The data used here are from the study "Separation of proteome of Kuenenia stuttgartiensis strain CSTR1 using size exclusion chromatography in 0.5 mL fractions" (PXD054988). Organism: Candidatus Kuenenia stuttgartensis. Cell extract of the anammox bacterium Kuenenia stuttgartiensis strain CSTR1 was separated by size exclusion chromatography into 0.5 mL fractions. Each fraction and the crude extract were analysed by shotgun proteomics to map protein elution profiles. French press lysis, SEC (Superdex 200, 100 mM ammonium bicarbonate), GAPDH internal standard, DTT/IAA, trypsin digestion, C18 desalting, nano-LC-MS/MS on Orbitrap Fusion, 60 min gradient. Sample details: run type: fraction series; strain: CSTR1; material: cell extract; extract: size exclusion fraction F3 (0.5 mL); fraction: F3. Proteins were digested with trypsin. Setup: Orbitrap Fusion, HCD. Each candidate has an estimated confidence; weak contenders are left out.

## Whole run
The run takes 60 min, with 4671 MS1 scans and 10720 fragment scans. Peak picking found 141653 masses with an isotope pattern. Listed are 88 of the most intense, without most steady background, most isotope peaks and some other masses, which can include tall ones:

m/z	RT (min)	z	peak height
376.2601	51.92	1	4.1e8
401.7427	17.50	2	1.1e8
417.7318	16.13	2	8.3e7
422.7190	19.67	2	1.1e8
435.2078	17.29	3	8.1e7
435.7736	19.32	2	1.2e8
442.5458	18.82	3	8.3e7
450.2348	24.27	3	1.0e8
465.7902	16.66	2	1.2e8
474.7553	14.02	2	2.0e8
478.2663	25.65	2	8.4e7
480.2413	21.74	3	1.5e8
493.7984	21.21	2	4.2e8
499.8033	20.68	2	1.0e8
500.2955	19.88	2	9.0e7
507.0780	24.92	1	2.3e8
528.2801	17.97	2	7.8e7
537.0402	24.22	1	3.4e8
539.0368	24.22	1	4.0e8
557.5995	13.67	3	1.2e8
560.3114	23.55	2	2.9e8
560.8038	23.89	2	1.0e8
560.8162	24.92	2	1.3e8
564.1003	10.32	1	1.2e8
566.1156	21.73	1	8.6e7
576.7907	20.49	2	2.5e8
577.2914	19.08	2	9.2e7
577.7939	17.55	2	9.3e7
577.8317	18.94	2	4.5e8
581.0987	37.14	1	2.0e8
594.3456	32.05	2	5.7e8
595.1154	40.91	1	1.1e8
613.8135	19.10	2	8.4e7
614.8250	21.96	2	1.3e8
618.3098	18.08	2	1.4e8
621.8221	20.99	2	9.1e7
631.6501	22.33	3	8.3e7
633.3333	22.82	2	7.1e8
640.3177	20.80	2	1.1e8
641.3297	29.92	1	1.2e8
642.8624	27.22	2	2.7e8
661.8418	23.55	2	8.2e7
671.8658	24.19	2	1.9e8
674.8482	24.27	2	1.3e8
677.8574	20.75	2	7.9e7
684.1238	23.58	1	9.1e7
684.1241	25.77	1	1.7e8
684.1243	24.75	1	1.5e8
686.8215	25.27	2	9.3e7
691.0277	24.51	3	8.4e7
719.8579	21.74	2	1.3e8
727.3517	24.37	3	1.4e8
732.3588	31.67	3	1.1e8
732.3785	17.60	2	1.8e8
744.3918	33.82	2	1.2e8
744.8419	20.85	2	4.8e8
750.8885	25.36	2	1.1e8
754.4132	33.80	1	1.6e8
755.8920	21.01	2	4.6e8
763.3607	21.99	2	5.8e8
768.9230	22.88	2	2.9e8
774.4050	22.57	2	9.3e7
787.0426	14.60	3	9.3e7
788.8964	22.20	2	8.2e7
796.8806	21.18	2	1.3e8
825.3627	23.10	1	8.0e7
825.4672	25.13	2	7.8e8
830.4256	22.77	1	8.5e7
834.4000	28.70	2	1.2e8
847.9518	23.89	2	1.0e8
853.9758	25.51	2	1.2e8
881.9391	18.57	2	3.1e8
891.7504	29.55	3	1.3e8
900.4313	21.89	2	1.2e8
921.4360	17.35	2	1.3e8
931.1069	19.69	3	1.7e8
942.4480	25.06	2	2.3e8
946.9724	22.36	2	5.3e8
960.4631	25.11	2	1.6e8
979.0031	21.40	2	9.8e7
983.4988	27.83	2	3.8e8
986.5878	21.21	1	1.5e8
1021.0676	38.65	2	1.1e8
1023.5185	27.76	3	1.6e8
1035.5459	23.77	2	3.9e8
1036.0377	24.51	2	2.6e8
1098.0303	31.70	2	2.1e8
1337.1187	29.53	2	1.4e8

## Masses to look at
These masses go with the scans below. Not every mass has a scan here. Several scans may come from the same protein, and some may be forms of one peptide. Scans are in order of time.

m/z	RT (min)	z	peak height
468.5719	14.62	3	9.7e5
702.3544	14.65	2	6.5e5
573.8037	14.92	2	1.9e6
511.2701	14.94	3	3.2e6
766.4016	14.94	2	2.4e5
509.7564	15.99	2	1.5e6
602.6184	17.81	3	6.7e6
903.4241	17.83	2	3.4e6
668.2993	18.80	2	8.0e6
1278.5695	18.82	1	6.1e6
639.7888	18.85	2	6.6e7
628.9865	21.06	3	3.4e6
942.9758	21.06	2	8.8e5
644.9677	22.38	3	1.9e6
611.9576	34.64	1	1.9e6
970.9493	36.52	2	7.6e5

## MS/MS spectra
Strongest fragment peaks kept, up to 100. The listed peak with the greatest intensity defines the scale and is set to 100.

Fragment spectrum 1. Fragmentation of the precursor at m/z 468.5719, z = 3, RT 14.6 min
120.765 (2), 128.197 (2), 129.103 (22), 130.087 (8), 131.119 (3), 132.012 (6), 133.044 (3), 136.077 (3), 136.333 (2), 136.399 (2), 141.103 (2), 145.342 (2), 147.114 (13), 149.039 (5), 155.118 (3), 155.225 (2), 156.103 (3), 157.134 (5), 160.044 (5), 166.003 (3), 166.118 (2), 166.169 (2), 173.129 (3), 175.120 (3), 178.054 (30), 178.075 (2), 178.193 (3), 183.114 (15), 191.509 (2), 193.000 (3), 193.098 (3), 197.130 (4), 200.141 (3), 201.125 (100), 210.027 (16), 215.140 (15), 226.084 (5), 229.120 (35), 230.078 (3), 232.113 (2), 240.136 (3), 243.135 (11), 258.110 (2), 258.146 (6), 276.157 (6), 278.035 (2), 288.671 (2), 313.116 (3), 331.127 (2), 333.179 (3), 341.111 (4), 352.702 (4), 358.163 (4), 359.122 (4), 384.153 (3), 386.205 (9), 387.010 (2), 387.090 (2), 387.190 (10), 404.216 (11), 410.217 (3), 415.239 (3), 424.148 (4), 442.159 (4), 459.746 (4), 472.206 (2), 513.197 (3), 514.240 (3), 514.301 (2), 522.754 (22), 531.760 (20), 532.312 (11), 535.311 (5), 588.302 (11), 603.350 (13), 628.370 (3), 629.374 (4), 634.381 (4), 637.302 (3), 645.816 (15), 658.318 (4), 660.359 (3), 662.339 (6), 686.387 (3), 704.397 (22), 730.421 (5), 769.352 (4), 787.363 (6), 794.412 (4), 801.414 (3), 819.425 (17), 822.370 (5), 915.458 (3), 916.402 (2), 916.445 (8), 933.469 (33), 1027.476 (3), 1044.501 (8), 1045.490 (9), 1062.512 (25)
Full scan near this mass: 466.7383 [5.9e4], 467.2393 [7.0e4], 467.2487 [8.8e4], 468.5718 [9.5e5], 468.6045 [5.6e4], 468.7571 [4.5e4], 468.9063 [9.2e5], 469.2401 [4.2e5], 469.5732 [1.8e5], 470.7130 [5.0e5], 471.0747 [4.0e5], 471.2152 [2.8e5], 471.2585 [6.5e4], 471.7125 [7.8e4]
First choice: IDIENDTAKQEK (prob. 0.99)
From: Sec-independent protein translocase protein TatA (E, Q1Q688, Kuenenia stuttgartiensis)
Fragment assignments: 129.103 = y1-H2O | 130.087 = y1-NH3 | 147.114 = y1 | 200.141 = internal AK | 201.125 = a2 | 215.140 = internal IE-CO | 229.120 = b2 | 230.078 = internal ND | 243.135 = internal IE | 258.110 = internal QE | 258.146 = y2-H2O | 276.157 = y2 | 313.116 = internal NDT-H2O | 331.127 = internal NDT | 341.111 = internal END-H2O | 352.702 = y6(2+) | 358.163 = internal DIE | 359.122 = internal END | 386.205 = y3-H2O | 387.190 = y3-NH3 | 404.216 = y3 | 410.217 = y7(2+) | 472.206 = internal DIEN | 514.301 = y4-H2O | 522.754 = y9-H2O(2+) | 531.760 = y9(2+) | 532.312 = y4 | 588.302 = y10(2+) | 603.350 = y5 | 637.302 = y11-NH3(2+) | 645.816 = y11(2+) | 686.387 = y6-H2O | 704.397 = y6 | 801.414 = y7-H2O | 819.425 = y7 | 915.458 = y8-H2O | 916.445 = y8-NH3 | 933.469 = y8 | 1044.501 = y9-H2O | 1045.490 = y9-NH3 | 1062.512 = y9

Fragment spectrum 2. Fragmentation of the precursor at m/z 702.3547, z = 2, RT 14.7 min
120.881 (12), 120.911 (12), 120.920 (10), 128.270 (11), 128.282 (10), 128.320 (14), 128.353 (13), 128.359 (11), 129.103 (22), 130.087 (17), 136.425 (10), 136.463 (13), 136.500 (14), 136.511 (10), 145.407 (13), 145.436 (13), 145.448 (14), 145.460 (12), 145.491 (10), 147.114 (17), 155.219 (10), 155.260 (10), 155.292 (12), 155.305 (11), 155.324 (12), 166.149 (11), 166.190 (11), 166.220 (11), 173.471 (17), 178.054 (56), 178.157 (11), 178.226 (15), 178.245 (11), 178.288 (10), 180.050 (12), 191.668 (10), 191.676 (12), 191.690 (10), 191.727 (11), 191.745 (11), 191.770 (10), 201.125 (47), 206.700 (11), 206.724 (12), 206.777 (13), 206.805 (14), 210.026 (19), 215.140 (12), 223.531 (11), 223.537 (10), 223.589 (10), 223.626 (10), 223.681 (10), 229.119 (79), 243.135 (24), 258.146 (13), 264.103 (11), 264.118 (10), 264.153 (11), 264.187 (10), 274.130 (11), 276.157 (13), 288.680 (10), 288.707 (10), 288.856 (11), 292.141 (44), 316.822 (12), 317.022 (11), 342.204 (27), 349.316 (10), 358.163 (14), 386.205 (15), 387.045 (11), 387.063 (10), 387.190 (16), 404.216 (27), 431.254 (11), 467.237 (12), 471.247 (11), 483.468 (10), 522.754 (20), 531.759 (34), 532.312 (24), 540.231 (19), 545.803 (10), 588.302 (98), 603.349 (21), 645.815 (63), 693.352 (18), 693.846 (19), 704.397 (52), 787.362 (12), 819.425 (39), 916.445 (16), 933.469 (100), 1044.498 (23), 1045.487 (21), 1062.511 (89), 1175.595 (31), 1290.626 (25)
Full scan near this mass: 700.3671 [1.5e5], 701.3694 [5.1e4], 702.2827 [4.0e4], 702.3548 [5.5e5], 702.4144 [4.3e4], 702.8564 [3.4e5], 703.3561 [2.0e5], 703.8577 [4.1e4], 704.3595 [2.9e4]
Same neutral mass as scan 1, in a different charge state and at about the same time. Recurring here: scan 1's y5, y6, y7, y8, y9, y9(2+), y10(2+) and y11(2+).
First choice: IDIENDTAKQEK (prob. 0.99)
From: Sec-independent protein translocase protein TatA (E, Q1Q688, Kuenenia stuttgartiensis)
Fragment assignments: 129.103 = y1-H2O | 130.087 = y1-NH3 | 147.114 = y1 | 201.125 = a2 | 215.140 = internal IE-CO | 229.119 = b2 | 243.135 = internal IE | 258.146 = y2-H2O | 276.157 = y2 | 342.204 = b3 | 358.163 = internal DIE | 386.205 = y3-H2O | 387.190 = y3-NH3 | 404.216 = y3 | 467.237 = y8(2+) | 471.247 = b4 | 522.754 = y9-H2O(2+) | 531.759 = y9(2+) | 532.312 = y4 | 588.302 = y10(2+) | 603.349 = y5 | 645.815 = y11(2+) | 693.352 = prec-H2O(2+) | 693.846 = prec-NH3(2+) | 704.397 = y6 | 819.425 = y7 | 916.445 = y8-NH3 | 933.469 = y8 | 1044.498 = y9-H2O | 1045.487 = y9-NH3 | 1062.511 = y9 | 1175.595 = y10 | 1290.626 = y11

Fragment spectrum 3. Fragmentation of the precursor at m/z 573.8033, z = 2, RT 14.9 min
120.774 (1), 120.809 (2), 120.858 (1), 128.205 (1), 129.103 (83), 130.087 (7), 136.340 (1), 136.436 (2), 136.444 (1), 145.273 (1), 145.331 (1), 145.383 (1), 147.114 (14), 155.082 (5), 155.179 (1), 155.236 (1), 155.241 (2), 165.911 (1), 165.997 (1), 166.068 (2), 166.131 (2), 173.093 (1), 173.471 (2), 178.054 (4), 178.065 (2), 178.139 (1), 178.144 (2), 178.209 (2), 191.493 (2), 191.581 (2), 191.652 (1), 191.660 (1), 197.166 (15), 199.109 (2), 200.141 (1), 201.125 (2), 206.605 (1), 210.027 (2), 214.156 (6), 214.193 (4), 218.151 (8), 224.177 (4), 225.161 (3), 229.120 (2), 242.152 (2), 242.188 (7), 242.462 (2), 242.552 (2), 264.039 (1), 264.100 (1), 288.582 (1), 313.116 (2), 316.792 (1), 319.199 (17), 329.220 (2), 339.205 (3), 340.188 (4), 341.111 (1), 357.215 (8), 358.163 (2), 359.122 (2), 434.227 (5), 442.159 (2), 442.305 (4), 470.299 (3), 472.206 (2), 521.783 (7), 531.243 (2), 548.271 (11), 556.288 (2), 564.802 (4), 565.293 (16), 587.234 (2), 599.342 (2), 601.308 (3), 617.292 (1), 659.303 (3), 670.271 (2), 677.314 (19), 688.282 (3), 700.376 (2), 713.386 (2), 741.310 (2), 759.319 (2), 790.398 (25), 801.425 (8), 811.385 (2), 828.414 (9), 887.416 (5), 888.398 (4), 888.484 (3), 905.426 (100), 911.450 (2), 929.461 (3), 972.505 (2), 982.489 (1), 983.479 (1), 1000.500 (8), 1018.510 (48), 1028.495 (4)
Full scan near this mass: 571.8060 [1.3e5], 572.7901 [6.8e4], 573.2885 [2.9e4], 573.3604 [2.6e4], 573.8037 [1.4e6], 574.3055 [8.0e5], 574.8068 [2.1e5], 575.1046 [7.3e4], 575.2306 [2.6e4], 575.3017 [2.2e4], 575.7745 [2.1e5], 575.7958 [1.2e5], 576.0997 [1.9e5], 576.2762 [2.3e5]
First choice: KIDIENDTAK (prob. 0.99)
From: Sec-independent protein translocase protein TatA (E, Q1Q688, Kuenenia stuttgartiensis)
Fragment assignments: 129.103 = y1-H2O | 130.087 = y1-NH3 | 147.114 = y1 | 155.082 = internal TA-H2O | 173.093 = internal TA | 200.141 = y2-H2O | 201.125 = y2-NH3 | 214.193 = a2 | 218.151 = y2 | 224.177 = b2-H2O | 225.161 = b2-NH3 | 229.120 = internal ID | 242.188 = b2 | 319.199 = y3 | 329.220 = a3 | 339.205 = b3-H2O | 340.188 = b3-NH3 | 341.111 = internal END-H2O | 357.215 = b3 | 358.163 = internal DIE | 359.122 = internal END | 434.227 = y4 | 442.305 = a4 | 470.299 = b4 | 472.206 = internal DIEN | 531.243 = y5-NH3 | 548.271 = y5 | 564.802 = prec-H2O(2+) | 565.293 = prec-NH3(2+) | 599.342 = b5 | 659.303 = y6-H2O | 677.314 = y6 | 713.386 = b6 | 790.398 = y7 | 811.385 = b7-NH3 | 828.414 = b7 | 887.416 = y8-H2O | 888.398 = y8-NH3 | 905.426 = y8 | 911.450 = b8-H2O | 929.461 = b8 | 972.505 = a9 | 982.489 = b9-H2O | 983.479 = b9-NH3 | 1000.500 = b9 | 1018.510 = y9

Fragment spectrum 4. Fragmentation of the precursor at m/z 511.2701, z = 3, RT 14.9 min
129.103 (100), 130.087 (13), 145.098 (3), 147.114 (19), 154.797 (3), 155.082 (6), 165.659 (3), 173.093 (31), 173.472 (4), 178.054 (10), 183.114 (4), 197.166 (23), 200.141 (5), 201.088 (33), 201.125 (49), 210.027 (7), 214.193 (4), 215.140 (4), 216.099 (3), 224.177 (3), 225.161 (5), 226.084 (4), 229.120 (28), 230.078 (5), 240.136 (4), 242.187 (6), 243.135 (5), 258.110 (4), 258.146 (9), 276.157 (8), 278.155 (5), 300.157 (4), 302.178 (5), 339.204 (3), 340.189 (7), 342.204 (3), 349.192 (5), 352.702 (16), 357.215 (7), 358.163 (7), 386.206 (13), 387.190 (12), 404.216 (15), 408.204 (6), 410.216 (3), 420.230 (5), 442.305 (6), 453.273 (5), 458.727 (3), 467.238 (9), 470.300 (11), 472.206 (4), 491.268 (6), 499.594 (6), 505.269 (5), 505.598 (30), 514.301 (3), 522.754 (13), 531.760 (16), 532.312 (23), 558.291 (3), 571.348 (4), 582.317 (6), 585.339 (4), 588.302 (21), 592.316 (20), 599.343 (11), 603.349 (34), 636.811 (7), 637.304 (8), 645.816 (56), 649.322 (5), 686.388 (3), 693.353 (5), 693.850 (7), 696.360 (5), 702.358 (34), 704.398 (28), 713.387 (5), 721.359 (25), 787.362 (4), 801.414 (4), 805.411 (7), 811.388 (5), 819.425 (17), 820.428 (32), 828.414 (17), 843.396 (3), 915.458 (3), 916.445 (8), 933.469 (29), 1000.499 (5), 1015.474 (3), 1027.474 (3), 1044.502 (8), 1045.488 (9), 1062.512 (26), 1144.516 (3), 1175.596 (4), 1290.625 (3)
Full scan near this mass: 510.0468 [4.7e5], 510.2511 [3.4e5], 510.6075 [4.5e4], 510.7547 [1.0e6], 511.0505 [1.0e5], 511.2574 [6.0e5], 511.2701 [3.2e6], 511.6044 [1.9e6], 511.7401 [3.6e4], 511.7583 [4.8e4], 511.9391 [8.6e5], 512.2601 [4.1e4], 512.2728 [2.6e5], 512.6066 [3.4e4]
Against scan 2, this peptide measures about 128.09 Da heavier. Shared peaks include scan 2's y8, y8(2+), y9, y9(2+), y10, y10(2+), y11 and y11(2+). Moved by the same mass: scan 2's b2 to 357.215 (b3 here), b3 to 470.300 (b4 here), b4 to 599.343 (b5 here).
First choice: KIDIENDTAKQEK (prob. 0.99)
From: Sec-independent protein translocase protein TatA (E, Q1Q688, Kuenenia stuttgartiensis)
Fragment assignments: 129.103 = y1-H2O | 130.087 = y1-NH3 | 145.098 = internal TA-CO | 147.114 = y1 | 155.082 = internal TA-H2O | 173.093 = internal TA | 200.141 = internal AK | 201.125 = internal ID-CO | 214.193 = a2 | 215.140 = internal IE-CO | 224.177 = b2-H2O | 225.161 = b2-NH3 | 229.120 = internal ID | 230.078 = internal ND | 242.187 = b2 | 243.135 = internal IE | 258.110 = internal QE | 258.146 = y2-H2O | 276.157 = y2 | 302.178 = y5(2+) | 339.204 = b3-H2O | 340.189 = b3-NH3 | 342.204 = internal IDI | 352.702 = y6(2+) | 357.215 = b3 | 358.163 = internal DIE | 386.206 = y3-H2O | 387.190 = y3-NH3 | 404.216 = y3 | 410.216 = y7(2+) | 442.305 = a4 | 453.273 = b4-NH3 | 458.727 = y8-NH3(2+) | 467.238 = y8(2+) | 470.300 = b4 | 472.206 = internal DIEN | 505.269 = prec-H2O(3+) | 505.598 = prec-NH3(3+) | 514.301 = y4-H2O | 522.754 = y9-H2O(2+) | 531.760 = y9(2+) | 532.312 = y4 | 571.348 = a5 | 582.317 = b5-NH3 | 585.339 = y5-H2O | 588.302 = y10(2+) | 599.343 = b5 | 603.349 = y5 | 636.811 = y11-H2O(2+) | 637.304 = y11-NH3(2+) | 645.816 = y11(2+) | 686.388 = y6-H2O | 693.353 = b12(2+) | 693.850 = y12-NH3(2+) | 696.360 = b6-NH3 | 702.358 = y12(2+) | 704.398 = y6 | 713.387 = b6 | 801.414 = y7-H2O | 811.388 = b7-NH3 | 819.425 = y7 | 828.414 = b7 | 915.458 = y8-H2O | 916.445 = y8-NH3 | 933.469 = y8 | 1000.499 = b9 | 1044.502 = y9-H2O | 1045.488 = y9-NH3 | 1062.512 = y9 | 1175.596 = y10 | 1290.625 = y11

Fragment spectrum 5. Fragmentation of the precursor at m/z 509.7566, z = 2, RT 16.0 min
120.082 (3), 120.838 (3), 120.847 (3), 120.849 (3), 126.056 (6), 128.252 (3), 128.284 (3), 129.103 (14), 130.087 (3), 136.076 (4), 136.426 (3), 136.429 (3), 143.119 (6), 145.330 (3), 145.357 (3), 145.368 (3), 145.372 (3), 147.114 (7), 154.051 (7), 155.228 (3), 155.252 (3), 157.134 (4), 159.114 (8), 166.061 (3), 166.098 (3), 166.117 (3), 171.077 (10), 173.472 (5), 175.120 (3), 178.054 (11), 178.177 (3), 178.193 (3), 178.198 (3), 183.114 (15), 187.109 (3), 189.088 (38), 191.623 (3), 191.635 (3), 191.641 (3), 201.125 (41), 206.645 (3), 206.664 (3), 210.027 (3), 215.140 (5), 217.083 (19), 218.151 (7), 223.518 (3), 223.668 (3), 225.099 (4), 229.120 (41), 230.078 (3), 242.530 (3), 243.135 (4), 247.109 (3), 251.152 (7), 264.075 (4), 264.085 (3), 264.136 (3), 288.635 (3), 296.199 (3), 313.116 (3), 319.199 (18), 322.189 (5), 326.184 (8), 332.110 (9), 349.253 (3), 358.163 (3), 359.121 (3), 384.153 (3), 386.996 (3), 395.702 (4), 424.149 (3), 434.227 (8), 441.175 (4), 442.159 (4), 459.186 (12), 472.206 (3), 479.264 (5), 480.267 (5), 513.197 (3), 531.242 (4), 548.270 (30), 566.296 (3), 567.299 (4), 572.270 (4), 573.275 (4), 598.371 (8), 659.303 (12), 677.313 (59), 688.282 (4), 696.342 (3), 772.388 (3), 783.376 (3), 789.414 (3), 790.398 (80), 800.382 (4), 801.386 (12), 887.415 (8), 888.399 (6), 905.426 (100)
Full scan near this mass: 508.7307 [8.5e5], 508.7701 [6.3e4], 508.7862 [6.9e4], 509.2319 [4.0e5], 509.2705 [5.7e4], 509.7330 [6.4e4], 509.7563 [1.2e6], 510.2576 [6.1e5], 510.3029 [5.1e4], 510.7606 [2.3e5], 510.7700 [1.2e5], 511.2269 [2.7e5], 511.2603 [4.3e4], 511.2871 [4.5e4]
Compared with scan 3, the neutral mass is about 128.09 Da lighter. Shared peaks include that scan's y1, y2, y3, y4, y5, y6, y7 and y8. Shifted by that mass: scan 3's b3 to 229.120 (b2 here).
First choice: IDIENDTAK (prob. 0.99)
From: Sec-independent protein translocase protein TatA (E, Q1Q688, Kuenenia stuttgartiensis)
Fragment assignments: 129.103 = y1-H2O | 130.087 = y1-NH3 | 147.114 = y1 | 201.125 = a2 | 215.140 = internal IE-CO | 218.151 = y2 | 229.120 = b2 | 230.078 = internal ND | 243.135 = internal IE | 319.199 = y3 | 358.163 = internal DIE | 359.121 = internal END | 395.702 = y7(2+) | 434.227 = y4 | 472.206 = internal DIEN | 531.242 = y5-NH3 | 548.270 = y5 | 659.303 = y6-H2O | 677.313 = y6 | 772.388 = y7-H2O | 790.398 = y7 | 887.415 = y8-H2O | 888.399 = y8-NH3 | 905.426 = y8
Likely co-fragmented peptide: SEDIIHSES [z=2] - 217.083 = b2 | 332.110 = b3 | 459.186 = y4 | 572.270 = y5 | 800.382 = y7

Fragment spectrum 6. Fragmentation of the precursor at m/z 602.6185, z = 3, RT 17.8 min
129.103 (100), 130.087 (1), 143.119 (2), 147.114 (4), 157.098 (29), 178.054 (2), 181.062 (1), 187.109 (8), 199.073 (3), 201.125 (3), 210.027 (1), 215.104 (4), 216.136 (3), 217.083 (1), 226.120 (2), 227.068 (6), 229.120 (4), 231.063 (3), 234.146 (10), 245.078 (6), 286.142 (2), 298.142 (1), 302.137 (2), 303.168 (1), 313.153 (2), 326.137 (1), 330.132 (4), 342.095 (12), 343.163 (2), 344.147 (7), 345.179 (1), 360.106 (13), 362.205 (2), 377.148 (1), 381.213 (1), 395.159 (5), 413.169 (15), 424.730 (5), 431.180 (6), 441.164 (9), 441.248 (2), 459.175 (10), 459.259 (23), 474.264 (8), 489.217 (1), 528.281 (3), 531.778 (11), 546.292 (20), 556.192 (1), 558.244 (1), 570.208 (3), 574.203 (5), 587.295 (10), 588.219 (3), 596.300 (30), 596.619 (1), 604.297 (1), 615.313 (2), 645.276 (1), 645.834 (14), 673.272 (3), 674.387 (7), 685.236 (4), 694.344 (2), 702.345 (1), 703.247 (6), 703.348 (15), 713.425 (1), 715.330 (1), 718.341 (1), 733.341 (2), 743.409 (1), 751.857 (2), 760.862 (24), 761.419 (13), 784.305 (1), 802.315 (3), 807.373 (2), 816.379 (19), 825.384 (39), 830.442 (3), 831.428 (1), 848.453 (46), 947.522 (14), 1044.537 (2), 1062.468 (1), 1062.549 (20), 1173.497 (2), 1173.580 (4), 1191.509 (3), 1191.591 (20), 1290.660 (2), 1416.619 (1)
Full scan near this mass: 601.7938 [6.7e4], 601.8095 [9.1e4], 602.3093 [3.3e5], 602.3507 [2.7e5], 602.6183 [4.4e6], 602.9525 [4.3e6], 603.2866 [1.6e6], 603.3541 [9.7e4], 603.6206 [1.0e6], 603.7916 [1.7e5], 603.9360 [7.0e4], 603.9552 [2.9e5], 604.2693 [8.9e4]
First choice: GVEDDVEDVSSKSPQSK (prob. 0.99)
From: Sec-independent protein translocase protein TatA (E, Q1Q688, Kuenenia stuttgartiensis)
Fragment assignments: 129.103 = a2 | 130.087 = y1-NH3 | 147.114 = y1 | 157.098 = b2 | 187.109 = internal VS | 201.125 = internal VE-CO | 215.104 = internal DV | 216.136 = y2-H2O | 217.083 = internal ED-CO | 226.120 = internal PQ | 227.068 = internal ED-H2O | 229.120 = internal VE | 231.063 = internal DD | 234.146 = y2 | 245.078 = internal ED | 286.142 = b3 | 302.137 = internal DVS | 303.168 = internal SSK | 313.153 = internal SPQ | 326.137 = internal VED-H2O | 330.132 = internal DDV | 342.095 = internal EDD-H2O | 344.147 = internal VED | 345.179 = y3-NH3 | 360.106 = internal EDD | 362.205 = y3 | 381.213 = y7(2+) | 424.730 = y8(2+) | 431.180 = internal EDVS | 441.248 = y4-H2O | 459.175 = internal VEDD | 459.259 = y4 | 474.264 = y9(2+) | 528.281 = y5-H2O | 531.778 = y10(2+) | 546.292 = y5 | 587.295 = y11-H2O(2+) | 596.300 = y11(2+) | 596.619 = prec-H2O(3+) | 645.834 = y12(2+) | 674.387 = y6 | 694.344 = y13-H2O(2+) | 703.348 = y13(2+) | 743.409 = y7-H2O | 751.857 = y14-H2O(2+) | 760.862 = y14(2+) | 761.419 = y7 | 816.379 = y15-H2O(2+) | 825.384 = y15(2+) | 830.442 = y8-H2O | 831.428 = y8-NH3 | 848.453 = y8 | 947.522 = y9 | 1044.537 = y10-H2O | 1062.549 = y10 | 1173.580 = y11-H2O | 1191.591 = y11 | 1290.660 = y12

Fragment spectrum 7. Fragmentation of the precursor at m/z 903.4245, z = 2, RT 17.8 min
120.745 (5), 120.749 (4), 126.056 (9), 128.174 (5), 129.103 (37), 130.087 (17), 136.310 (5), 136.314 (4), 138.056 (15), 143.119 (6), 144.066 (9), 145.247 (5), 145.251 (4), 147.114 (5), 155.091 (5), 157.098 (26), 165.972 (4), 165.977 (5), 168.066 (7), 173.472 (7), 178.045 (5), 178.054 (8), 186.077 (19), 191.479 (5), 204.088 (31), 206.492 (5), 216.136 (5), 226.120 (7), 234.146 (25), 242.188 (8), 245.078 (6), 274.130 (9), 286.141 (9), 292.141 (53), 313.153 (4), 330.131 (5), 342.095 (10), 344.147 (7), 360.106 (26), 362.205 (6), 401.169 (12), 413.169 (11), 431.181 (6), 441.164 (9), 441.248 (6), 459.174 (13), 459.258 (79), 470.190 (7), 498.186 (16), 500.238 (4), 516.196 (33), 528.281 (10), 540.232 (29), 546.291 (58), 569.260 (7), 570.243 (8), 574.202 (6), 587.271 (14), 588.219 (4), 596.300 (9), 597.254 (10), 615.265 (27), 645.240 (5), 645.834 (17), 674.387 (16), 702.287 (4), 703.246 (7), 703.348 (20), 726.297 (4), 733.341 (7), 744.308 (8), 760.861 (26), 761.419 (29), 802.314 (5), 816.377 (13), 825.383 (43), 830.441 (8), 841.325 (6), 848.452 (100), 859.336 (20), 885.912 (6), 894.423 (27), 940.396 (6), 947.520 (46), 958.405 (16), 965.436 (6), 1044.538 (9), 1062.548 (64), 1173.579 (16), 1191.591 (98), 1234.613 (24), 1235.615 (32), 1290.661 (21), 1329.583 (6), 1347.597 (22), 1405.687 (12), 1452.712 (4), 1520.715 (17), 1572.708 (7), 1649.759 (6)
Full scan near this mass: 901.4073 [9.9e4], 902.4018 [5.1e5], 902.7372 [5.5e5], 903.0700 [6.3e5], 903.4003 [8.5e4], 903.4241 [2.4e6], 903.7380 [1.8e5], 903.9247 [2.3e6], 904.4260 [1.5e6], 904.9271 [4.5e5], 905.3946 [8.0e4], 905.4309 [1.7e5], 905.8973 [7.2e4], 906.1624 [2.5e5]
The same neutral mass as scan 6, in a different charge state and at about the same time. Shared peaks include that scan's y10, y11, y11(2+), y12, y12(2+), y13(2+), y14(2+) and y15(2+).
First choice: GVEDDVEDVSSKSPQSK (prob. 0.99)
From: Sec-independent protein translocase protein TatA (E, Q1Q688, Kuenenia stuttgartiensis)
Fragment assignments: 129.103 = a2 | 130.087 = y1-NH3 | 147.114 = y1 | 157.098 = b2 | 216.136 = y2-H2O | 226.120 = internal PQ | 234.146 = y2 | 245.078 = internal ED | 286.141 = b3 | 313.153 = internal SPQ | 330.131 = internal DDV | 342.095 = internal EDD-H2O | 344.147 = internal VED | 360.106 = internal EDD | 362.205 = y3 | 401.169 = b4 | 431.181 = internal EDVS | 441.248 = y4-H2O | 459.174 = internal VEDD | 459.258 = y4 | 498.186 = b5-H2O | 516.196 = b5 | 528.281 = y5-H2O | 546.291 = y5 | 587.271 = a6 | 596.300 = y11(2+) | 597.254 = b6-H2O | 615.265 = b6 | 645.834 = y12(2+) | 674.387 = y6 | 703.348 = y13(2+) | 726.297 = b7-H2O | 744.308 = b7 | 760.861 = y14(2+) | 761.419 = y7 | 816.377 = y15-H2O(2+) | 825.383 = y15(2+) | 830.441 = y8-H2O | 841.325 = b8-H2O | 848.452 = y8 | 859.336 = b8 | 894.423 = prec-H2O(2+) | 940.396 = b9-H2O | 947.520 = y9 | 958.405 = b9 | 1044.538 = y10-H2O | 1062.548 = y10 | 1173.579 = y11-H2O | 1191.591 = y11 | 1290.661 = y12 | 1329.583 = b13-H2O | 1347.597 = b13 | 1405.687 = y13 | 1520.715 = y14 | 1572.708 = b15 | 1649.759 = y15

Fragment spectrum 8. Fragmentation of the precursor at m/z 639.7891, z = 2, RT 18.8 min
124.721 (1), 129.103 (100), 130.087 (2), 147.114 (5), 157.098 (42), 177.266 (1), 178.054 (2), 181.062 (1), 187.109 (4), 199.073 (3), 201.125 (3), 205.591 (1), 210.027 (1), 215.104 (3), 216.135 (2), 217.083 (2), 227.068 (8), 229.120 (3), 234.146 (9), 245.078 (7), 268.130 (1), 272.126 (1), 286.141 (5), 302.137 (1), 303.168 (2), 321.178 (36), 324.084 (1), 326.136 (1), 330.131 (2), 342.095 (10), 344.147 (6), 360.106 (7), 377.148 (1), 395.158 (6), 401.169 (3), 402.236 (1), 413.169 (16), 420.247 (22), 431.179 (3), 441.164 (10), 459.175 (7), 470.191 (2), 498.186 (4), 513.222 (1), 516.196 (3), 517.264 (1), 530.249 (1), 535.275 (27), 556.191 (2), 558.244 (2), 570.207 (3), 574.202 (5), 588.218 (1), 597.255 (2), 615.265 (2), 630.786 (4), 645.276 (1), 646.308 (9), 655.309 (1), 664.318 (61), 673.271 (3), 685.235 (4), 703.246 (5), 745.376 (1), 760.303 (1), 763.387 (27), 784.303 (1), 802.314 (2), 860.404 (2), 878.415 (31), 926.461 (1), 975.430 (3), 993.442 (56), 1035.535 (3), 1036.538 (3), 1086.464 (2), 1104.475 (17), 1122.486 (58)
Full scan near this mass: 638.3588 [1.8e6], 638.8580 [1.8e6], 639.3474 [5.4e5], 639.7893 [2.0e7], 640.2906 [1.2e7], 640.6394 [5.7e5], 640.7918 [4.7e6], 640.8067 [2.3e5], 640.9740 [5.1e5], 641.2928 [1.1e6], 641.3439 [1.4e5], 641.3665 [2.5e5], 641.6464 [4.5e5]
Relative to scan 6, the neutral mass is about 527.27 Da lighter. Recurring here: that scan's b2, b3, y1 and y2. Moved by the same mass: that scan's y8 to 321.178 (y3 here), y9 to 420.247 (y4 here), y10 to 535.275 (y5 here), y11 to 664.318 (y6 here), y12 to 763.387 (y7 here).
First choice: GVEDDVEDVSSK (prob. 0.99)
From: Sec-independent protein translocase protein TatA (E, Q1Q688, Kuenenia stuttgartiensis)
Fragment assignments: 129.103 = a2 | 130.087 = y1-NH3 | 147.114 = y1 | 157.098 = b2 | 187.109 = internal VS | 201.125 = internal VE-CO | 215.104 = internal DV | 216.135 = y2-H2O | 217.083 = internal ED-CO | 227.068 = internal ED-H2O | 229.120 = internal VE | 234.146 = y2 | 245.078 = internal ED | 268.130 = b3-H2O | 286.141 = b3 | 302.137 = internal DVS | 303.168 = y3-H2O | 321.178 = y3 | 326.136 = internal VED-H2O | 330.131 = internal DDV | 342.095 = internal EDD-H2O | 344.147 = internal VED | 360.106 = internal EDD | 401.169 = b4 | 402.236 = y4-H2O | 420.247 = y4 | 431.179 = internal EDVS | 459.175 = internal VEDD | 498.186 = b5-H2O | 516.196 = b5 | 517.264 = y5-H2O | 535.275 = y5 | 597.255 = b6-H2O | 615.265 = b6 | 630.786 = prec-H2O(2+) | 646.308 = y6-H2O | 664.318 = y6 | 745.376 = y7-H2O | 763.387 = y7 | 860.404 = y8-H2O | 878.415 = y8 | 975.430 = y9-H2O | 993.442 = y9 | 1104.475 = y10-H2O | 1122.486 = y10

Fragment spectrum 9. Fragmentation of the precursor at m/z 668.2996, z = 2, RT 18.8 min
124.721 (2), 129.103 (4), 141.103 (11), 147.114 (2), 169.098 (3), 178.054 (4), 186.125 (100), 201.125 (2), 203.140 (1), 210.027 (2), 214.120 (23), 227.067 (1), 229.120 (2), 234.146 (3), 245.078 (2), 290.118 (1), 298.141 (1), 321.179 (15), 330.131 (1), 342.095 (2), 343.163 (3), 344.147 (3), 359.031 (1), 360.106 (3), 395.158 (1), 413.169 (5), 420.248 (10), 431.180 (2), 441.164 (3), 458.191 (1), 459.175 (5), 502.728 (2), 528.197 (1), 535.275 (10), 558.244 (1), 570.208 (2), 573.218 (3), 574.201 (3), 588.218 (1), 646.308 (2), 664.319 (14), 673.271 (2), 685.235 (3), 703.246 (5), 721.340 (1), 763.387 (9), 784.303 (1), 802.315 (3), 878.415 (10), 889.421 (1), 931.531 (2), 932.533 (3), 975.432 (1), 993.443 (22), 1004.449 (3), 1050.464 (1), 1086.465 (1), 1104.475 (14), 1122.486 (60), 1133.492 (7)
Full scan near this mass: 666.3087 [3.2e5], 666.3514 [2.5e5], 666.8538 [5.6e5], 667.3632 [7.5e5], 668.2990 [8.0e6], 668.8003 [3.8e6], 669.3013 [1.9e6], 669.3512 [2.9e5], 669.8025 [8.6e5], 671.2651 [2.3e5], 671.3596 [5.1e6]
Compared with scan 8, the neutral mass is about 57.02 Da heavier. Recurring here: that scan's y3, y4, y5, y6, y7, y8, y9 and y10. Moved by the same mass: that scan's b2 to 214.120, b3 to 343.163, b4 to 458.191, b5 to 573.218.
First choice: (+57.02)-GVEDDVEDVSSK (prob. 0.50)
From: Sec-independent protein translocase protein TatA (E, Q1Q688, Kuenenia stuttgartiensis), if the peptide is right
Fragment assignments: 129.103 = y1-H2O | 147.114 = y1 | 186.125 = a2 | 201.125 = internal VE-CO | 214.120 = b2 | 227.067 = internal ED-H2O | 229.120 = internal VE | 234.146 = y2 | 245.078 = internal ED | 321.179 = y3 | 330.131 = internal DDV | 342.095 = internal EDD-H2O | 343.163 = b3 | 344.147 = internal VED | 360.106 = internal EDD | 420.248 = y4 | 431.180 = internal EDVS | 458.191 = b4 | 459.175 = internal VEDD | 535.275 = y5 | 573.218 = b5 | 646.308 = y6-H2O | 664.319 = y6 | 763.387 = y7 | 878.415 = y8 | 975.432 = y9-H2O | 993.443 = y9 | 1104.475 = y10-H2O | 1122.486 = y10

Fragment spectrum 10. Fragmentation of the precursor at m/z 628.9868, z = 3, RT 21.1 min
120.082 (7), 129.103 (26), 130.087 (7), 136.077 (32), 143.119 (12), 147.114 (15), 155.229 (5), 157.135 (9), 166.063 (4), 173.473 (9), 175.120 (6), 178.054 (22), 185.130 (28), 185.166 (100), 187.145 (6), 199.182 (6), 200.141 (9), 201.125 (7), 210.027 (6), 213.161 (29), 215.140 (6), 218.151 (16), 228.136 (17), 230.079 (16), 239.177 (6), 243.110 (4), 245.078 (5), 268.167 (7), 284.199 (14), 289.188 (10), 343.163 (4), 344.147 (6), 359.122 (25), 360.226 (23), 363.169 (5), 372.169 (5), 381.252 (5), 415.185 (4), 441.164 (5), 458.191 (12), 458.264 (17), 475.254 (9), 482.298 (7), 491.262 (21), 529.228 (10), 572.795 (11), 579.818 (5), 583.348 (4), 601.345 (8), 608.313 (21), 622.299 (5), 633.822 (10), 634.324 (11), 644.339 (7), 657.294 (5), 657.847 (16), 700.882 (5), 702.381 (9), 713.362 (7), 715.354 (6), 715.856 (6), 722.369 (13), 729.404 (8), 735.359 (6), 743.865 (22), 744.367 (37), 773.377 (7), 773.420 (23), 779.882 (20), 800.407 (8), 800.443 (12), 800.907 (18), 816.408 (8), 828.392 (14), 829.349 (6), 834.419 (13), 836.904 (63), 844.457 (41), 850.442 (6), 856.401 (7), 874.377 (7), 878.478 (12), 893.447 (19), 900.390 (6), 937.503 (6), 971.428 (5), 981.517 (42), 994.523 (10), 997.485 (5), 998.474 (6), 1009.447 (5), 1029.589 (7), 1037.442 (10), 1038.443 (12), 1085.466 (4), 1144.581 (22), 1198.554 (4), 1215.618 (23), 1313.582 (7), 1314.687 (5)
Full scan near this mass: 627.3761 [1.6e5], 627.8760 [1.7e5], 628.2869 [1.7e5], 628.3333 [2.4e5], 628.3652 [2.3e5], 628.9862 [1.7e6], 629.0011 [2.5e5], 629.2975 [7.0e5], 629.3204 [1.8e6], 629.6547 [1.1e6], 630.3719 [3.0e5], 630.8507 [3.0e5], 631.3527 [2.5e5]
First choice: VLNDEVAYHAANIDAAAK (prob. 0.99)
From: Small soluble cyt c (naxL, Q1Q7P4, Kuenenia stuttgartiensis)
Fragment assignments: 129.103 = y1-H2O | 130.087 = y1-NH3 | 136.077 = immonium Y | 147.114 = y1 | 185.166 = a2 | 200.141 = y2-H2O | 201.125 = y2-NH3 | 213.161 = b2 | 218.151 = y2 | 228.136 = internal LN | 230.079 = internal ND | 245.078 = internal DE | 289.188 = y3 | 343.163 = internal LND | 344.147 = internal DEV | 359.122 = internal NDE | 360.226 = y4 | 372.169 = internal AYH | 415.185 = internal DEVA | 458.191 = internal NDEV | 475.254 = y5 | 491.262 = y10(2+) | 572.795 = y11(2+) | 608.313 = y12(2+) | 657.847 = y13(2+) | 702.381 = y7 | 713.362 = y14-H2O(2+) | 722.369 = y14(2+) | 773.420 = y8 | 779.882 = y15(2+) | 828.392 = y16-NH3(2+) | 836.904 = y16(2+) | 844.457 = y9 | 893.447 = y17(2+) | 981.517 = y10 | 1144.581 = y11 | 1215.618 = y12 | 1314.687 = y13

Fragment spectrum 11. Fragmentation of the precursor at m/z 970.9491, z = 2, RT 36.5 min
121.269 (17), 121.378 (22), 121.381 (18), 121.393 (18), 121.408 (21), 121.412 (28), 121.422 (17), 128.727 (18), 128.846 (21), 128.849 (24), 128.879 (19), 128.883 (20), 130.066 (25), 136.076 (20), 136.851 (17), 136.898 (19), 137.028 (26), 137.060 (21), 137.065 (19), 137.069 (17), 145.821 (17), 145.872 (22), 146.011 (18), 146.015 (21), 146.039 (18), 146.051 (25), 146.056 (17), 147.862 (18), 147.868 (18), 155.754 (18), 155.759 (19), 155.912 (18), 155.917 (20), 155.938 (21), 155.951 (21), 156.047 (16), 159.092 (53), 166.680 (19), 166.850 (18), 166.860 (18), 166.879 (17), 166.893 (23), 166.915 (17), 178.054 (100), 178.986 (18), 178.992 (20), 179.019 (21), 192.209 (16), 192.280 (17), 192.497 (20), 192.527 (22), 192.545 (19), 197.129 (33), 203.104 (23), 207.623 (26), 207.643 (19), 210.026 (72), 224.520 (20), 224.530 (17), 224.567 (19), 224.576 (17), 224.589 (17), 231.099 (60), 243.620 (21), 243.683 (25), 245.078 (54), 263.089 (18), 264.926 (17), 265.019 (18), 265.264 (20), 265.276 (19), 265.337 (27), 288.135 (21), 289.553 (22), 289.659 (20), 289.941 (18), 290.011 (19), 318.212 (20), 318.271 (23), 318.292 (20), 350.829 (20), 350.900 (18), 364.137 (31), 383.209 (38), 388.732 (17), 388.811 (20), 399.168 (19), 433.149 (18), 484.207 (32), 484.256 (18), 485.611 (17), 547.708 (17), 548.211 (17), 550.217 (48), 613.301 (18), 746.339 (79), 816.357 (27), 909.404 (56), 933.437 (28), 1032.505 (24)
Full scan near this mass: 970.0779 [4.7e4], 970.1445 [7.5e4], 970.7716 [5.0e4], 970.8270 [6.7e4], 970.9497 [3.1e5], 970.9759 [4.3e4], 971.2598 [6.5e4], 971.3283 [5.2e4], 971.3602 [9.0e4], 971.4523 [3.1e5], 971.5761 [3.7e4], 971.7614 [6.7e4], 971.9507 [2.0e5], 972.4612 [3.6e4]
First choice: ESDLGFQGVVYPVWTED (prob. 0.85)
From: Dissimilatory sulfite reductase (Desulfoviridin), alpha and beta subunits (asrC, Q1Q5M8, Kuenenia stuttgartiensis)
Fragment assignments: 136.076 = immonium Y | 159.092 = immonium W | 245.078 = y2-H2O | 263.089 = y2 | 364.137 = y3 | 484.207 = b5-H2O | 550.217 = y4 | 746.339 = y6 | 816.357 = b8-H2O | 909.404 = y7 | 933.437 = b9 | 1032.505 = b10

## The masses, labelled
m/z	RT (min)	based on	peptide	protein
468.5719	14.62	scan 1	IDIENDTAKQEK	E
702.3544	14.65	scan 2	IDIENDTAKQEK	E
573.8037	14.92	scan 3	KIDIENDTAK	E
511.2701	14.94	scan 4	KIDIENDTAKQEK	E
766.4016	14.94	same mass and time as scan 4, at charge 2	KIDIENDTAKQEK	E
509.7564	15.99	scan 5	IDIENDTAK	E
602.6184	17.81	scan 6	GVEDDVEDVSSKSPQSK	E
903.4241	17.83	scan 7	GVEDDVEDVSSKSPQSK	E
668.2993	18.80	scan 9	(+57.02)-GVEDDVEDVSSK (uncertain)	E, if the peptide is right
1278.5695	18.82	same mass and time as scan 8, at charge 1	GVEDDVEDVSSK	E
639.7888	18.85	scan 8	GVEDDVEDVSSK	E
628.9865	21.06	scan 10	VLNDEVAYHAANIDAAAK	naxL
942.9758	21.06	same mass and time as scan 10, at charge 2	VLNDEVAYHAANIDAAAK	naxL
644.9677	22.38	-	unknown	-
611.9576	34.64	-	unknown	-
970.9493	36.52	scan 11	ESDLGFQGVVYPVWTED	asrC

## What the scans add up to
- Scans 1, 2, 3, 4, 5, 6, 7 and 8: 6 peptides of Sec-independent protein translocase protein TatA (E, Q1Q688, Kuenenia stuttgartiensis). These scans cover residues 45-61 and 63-75 of its 77 residues. Scan 9 may belong here too.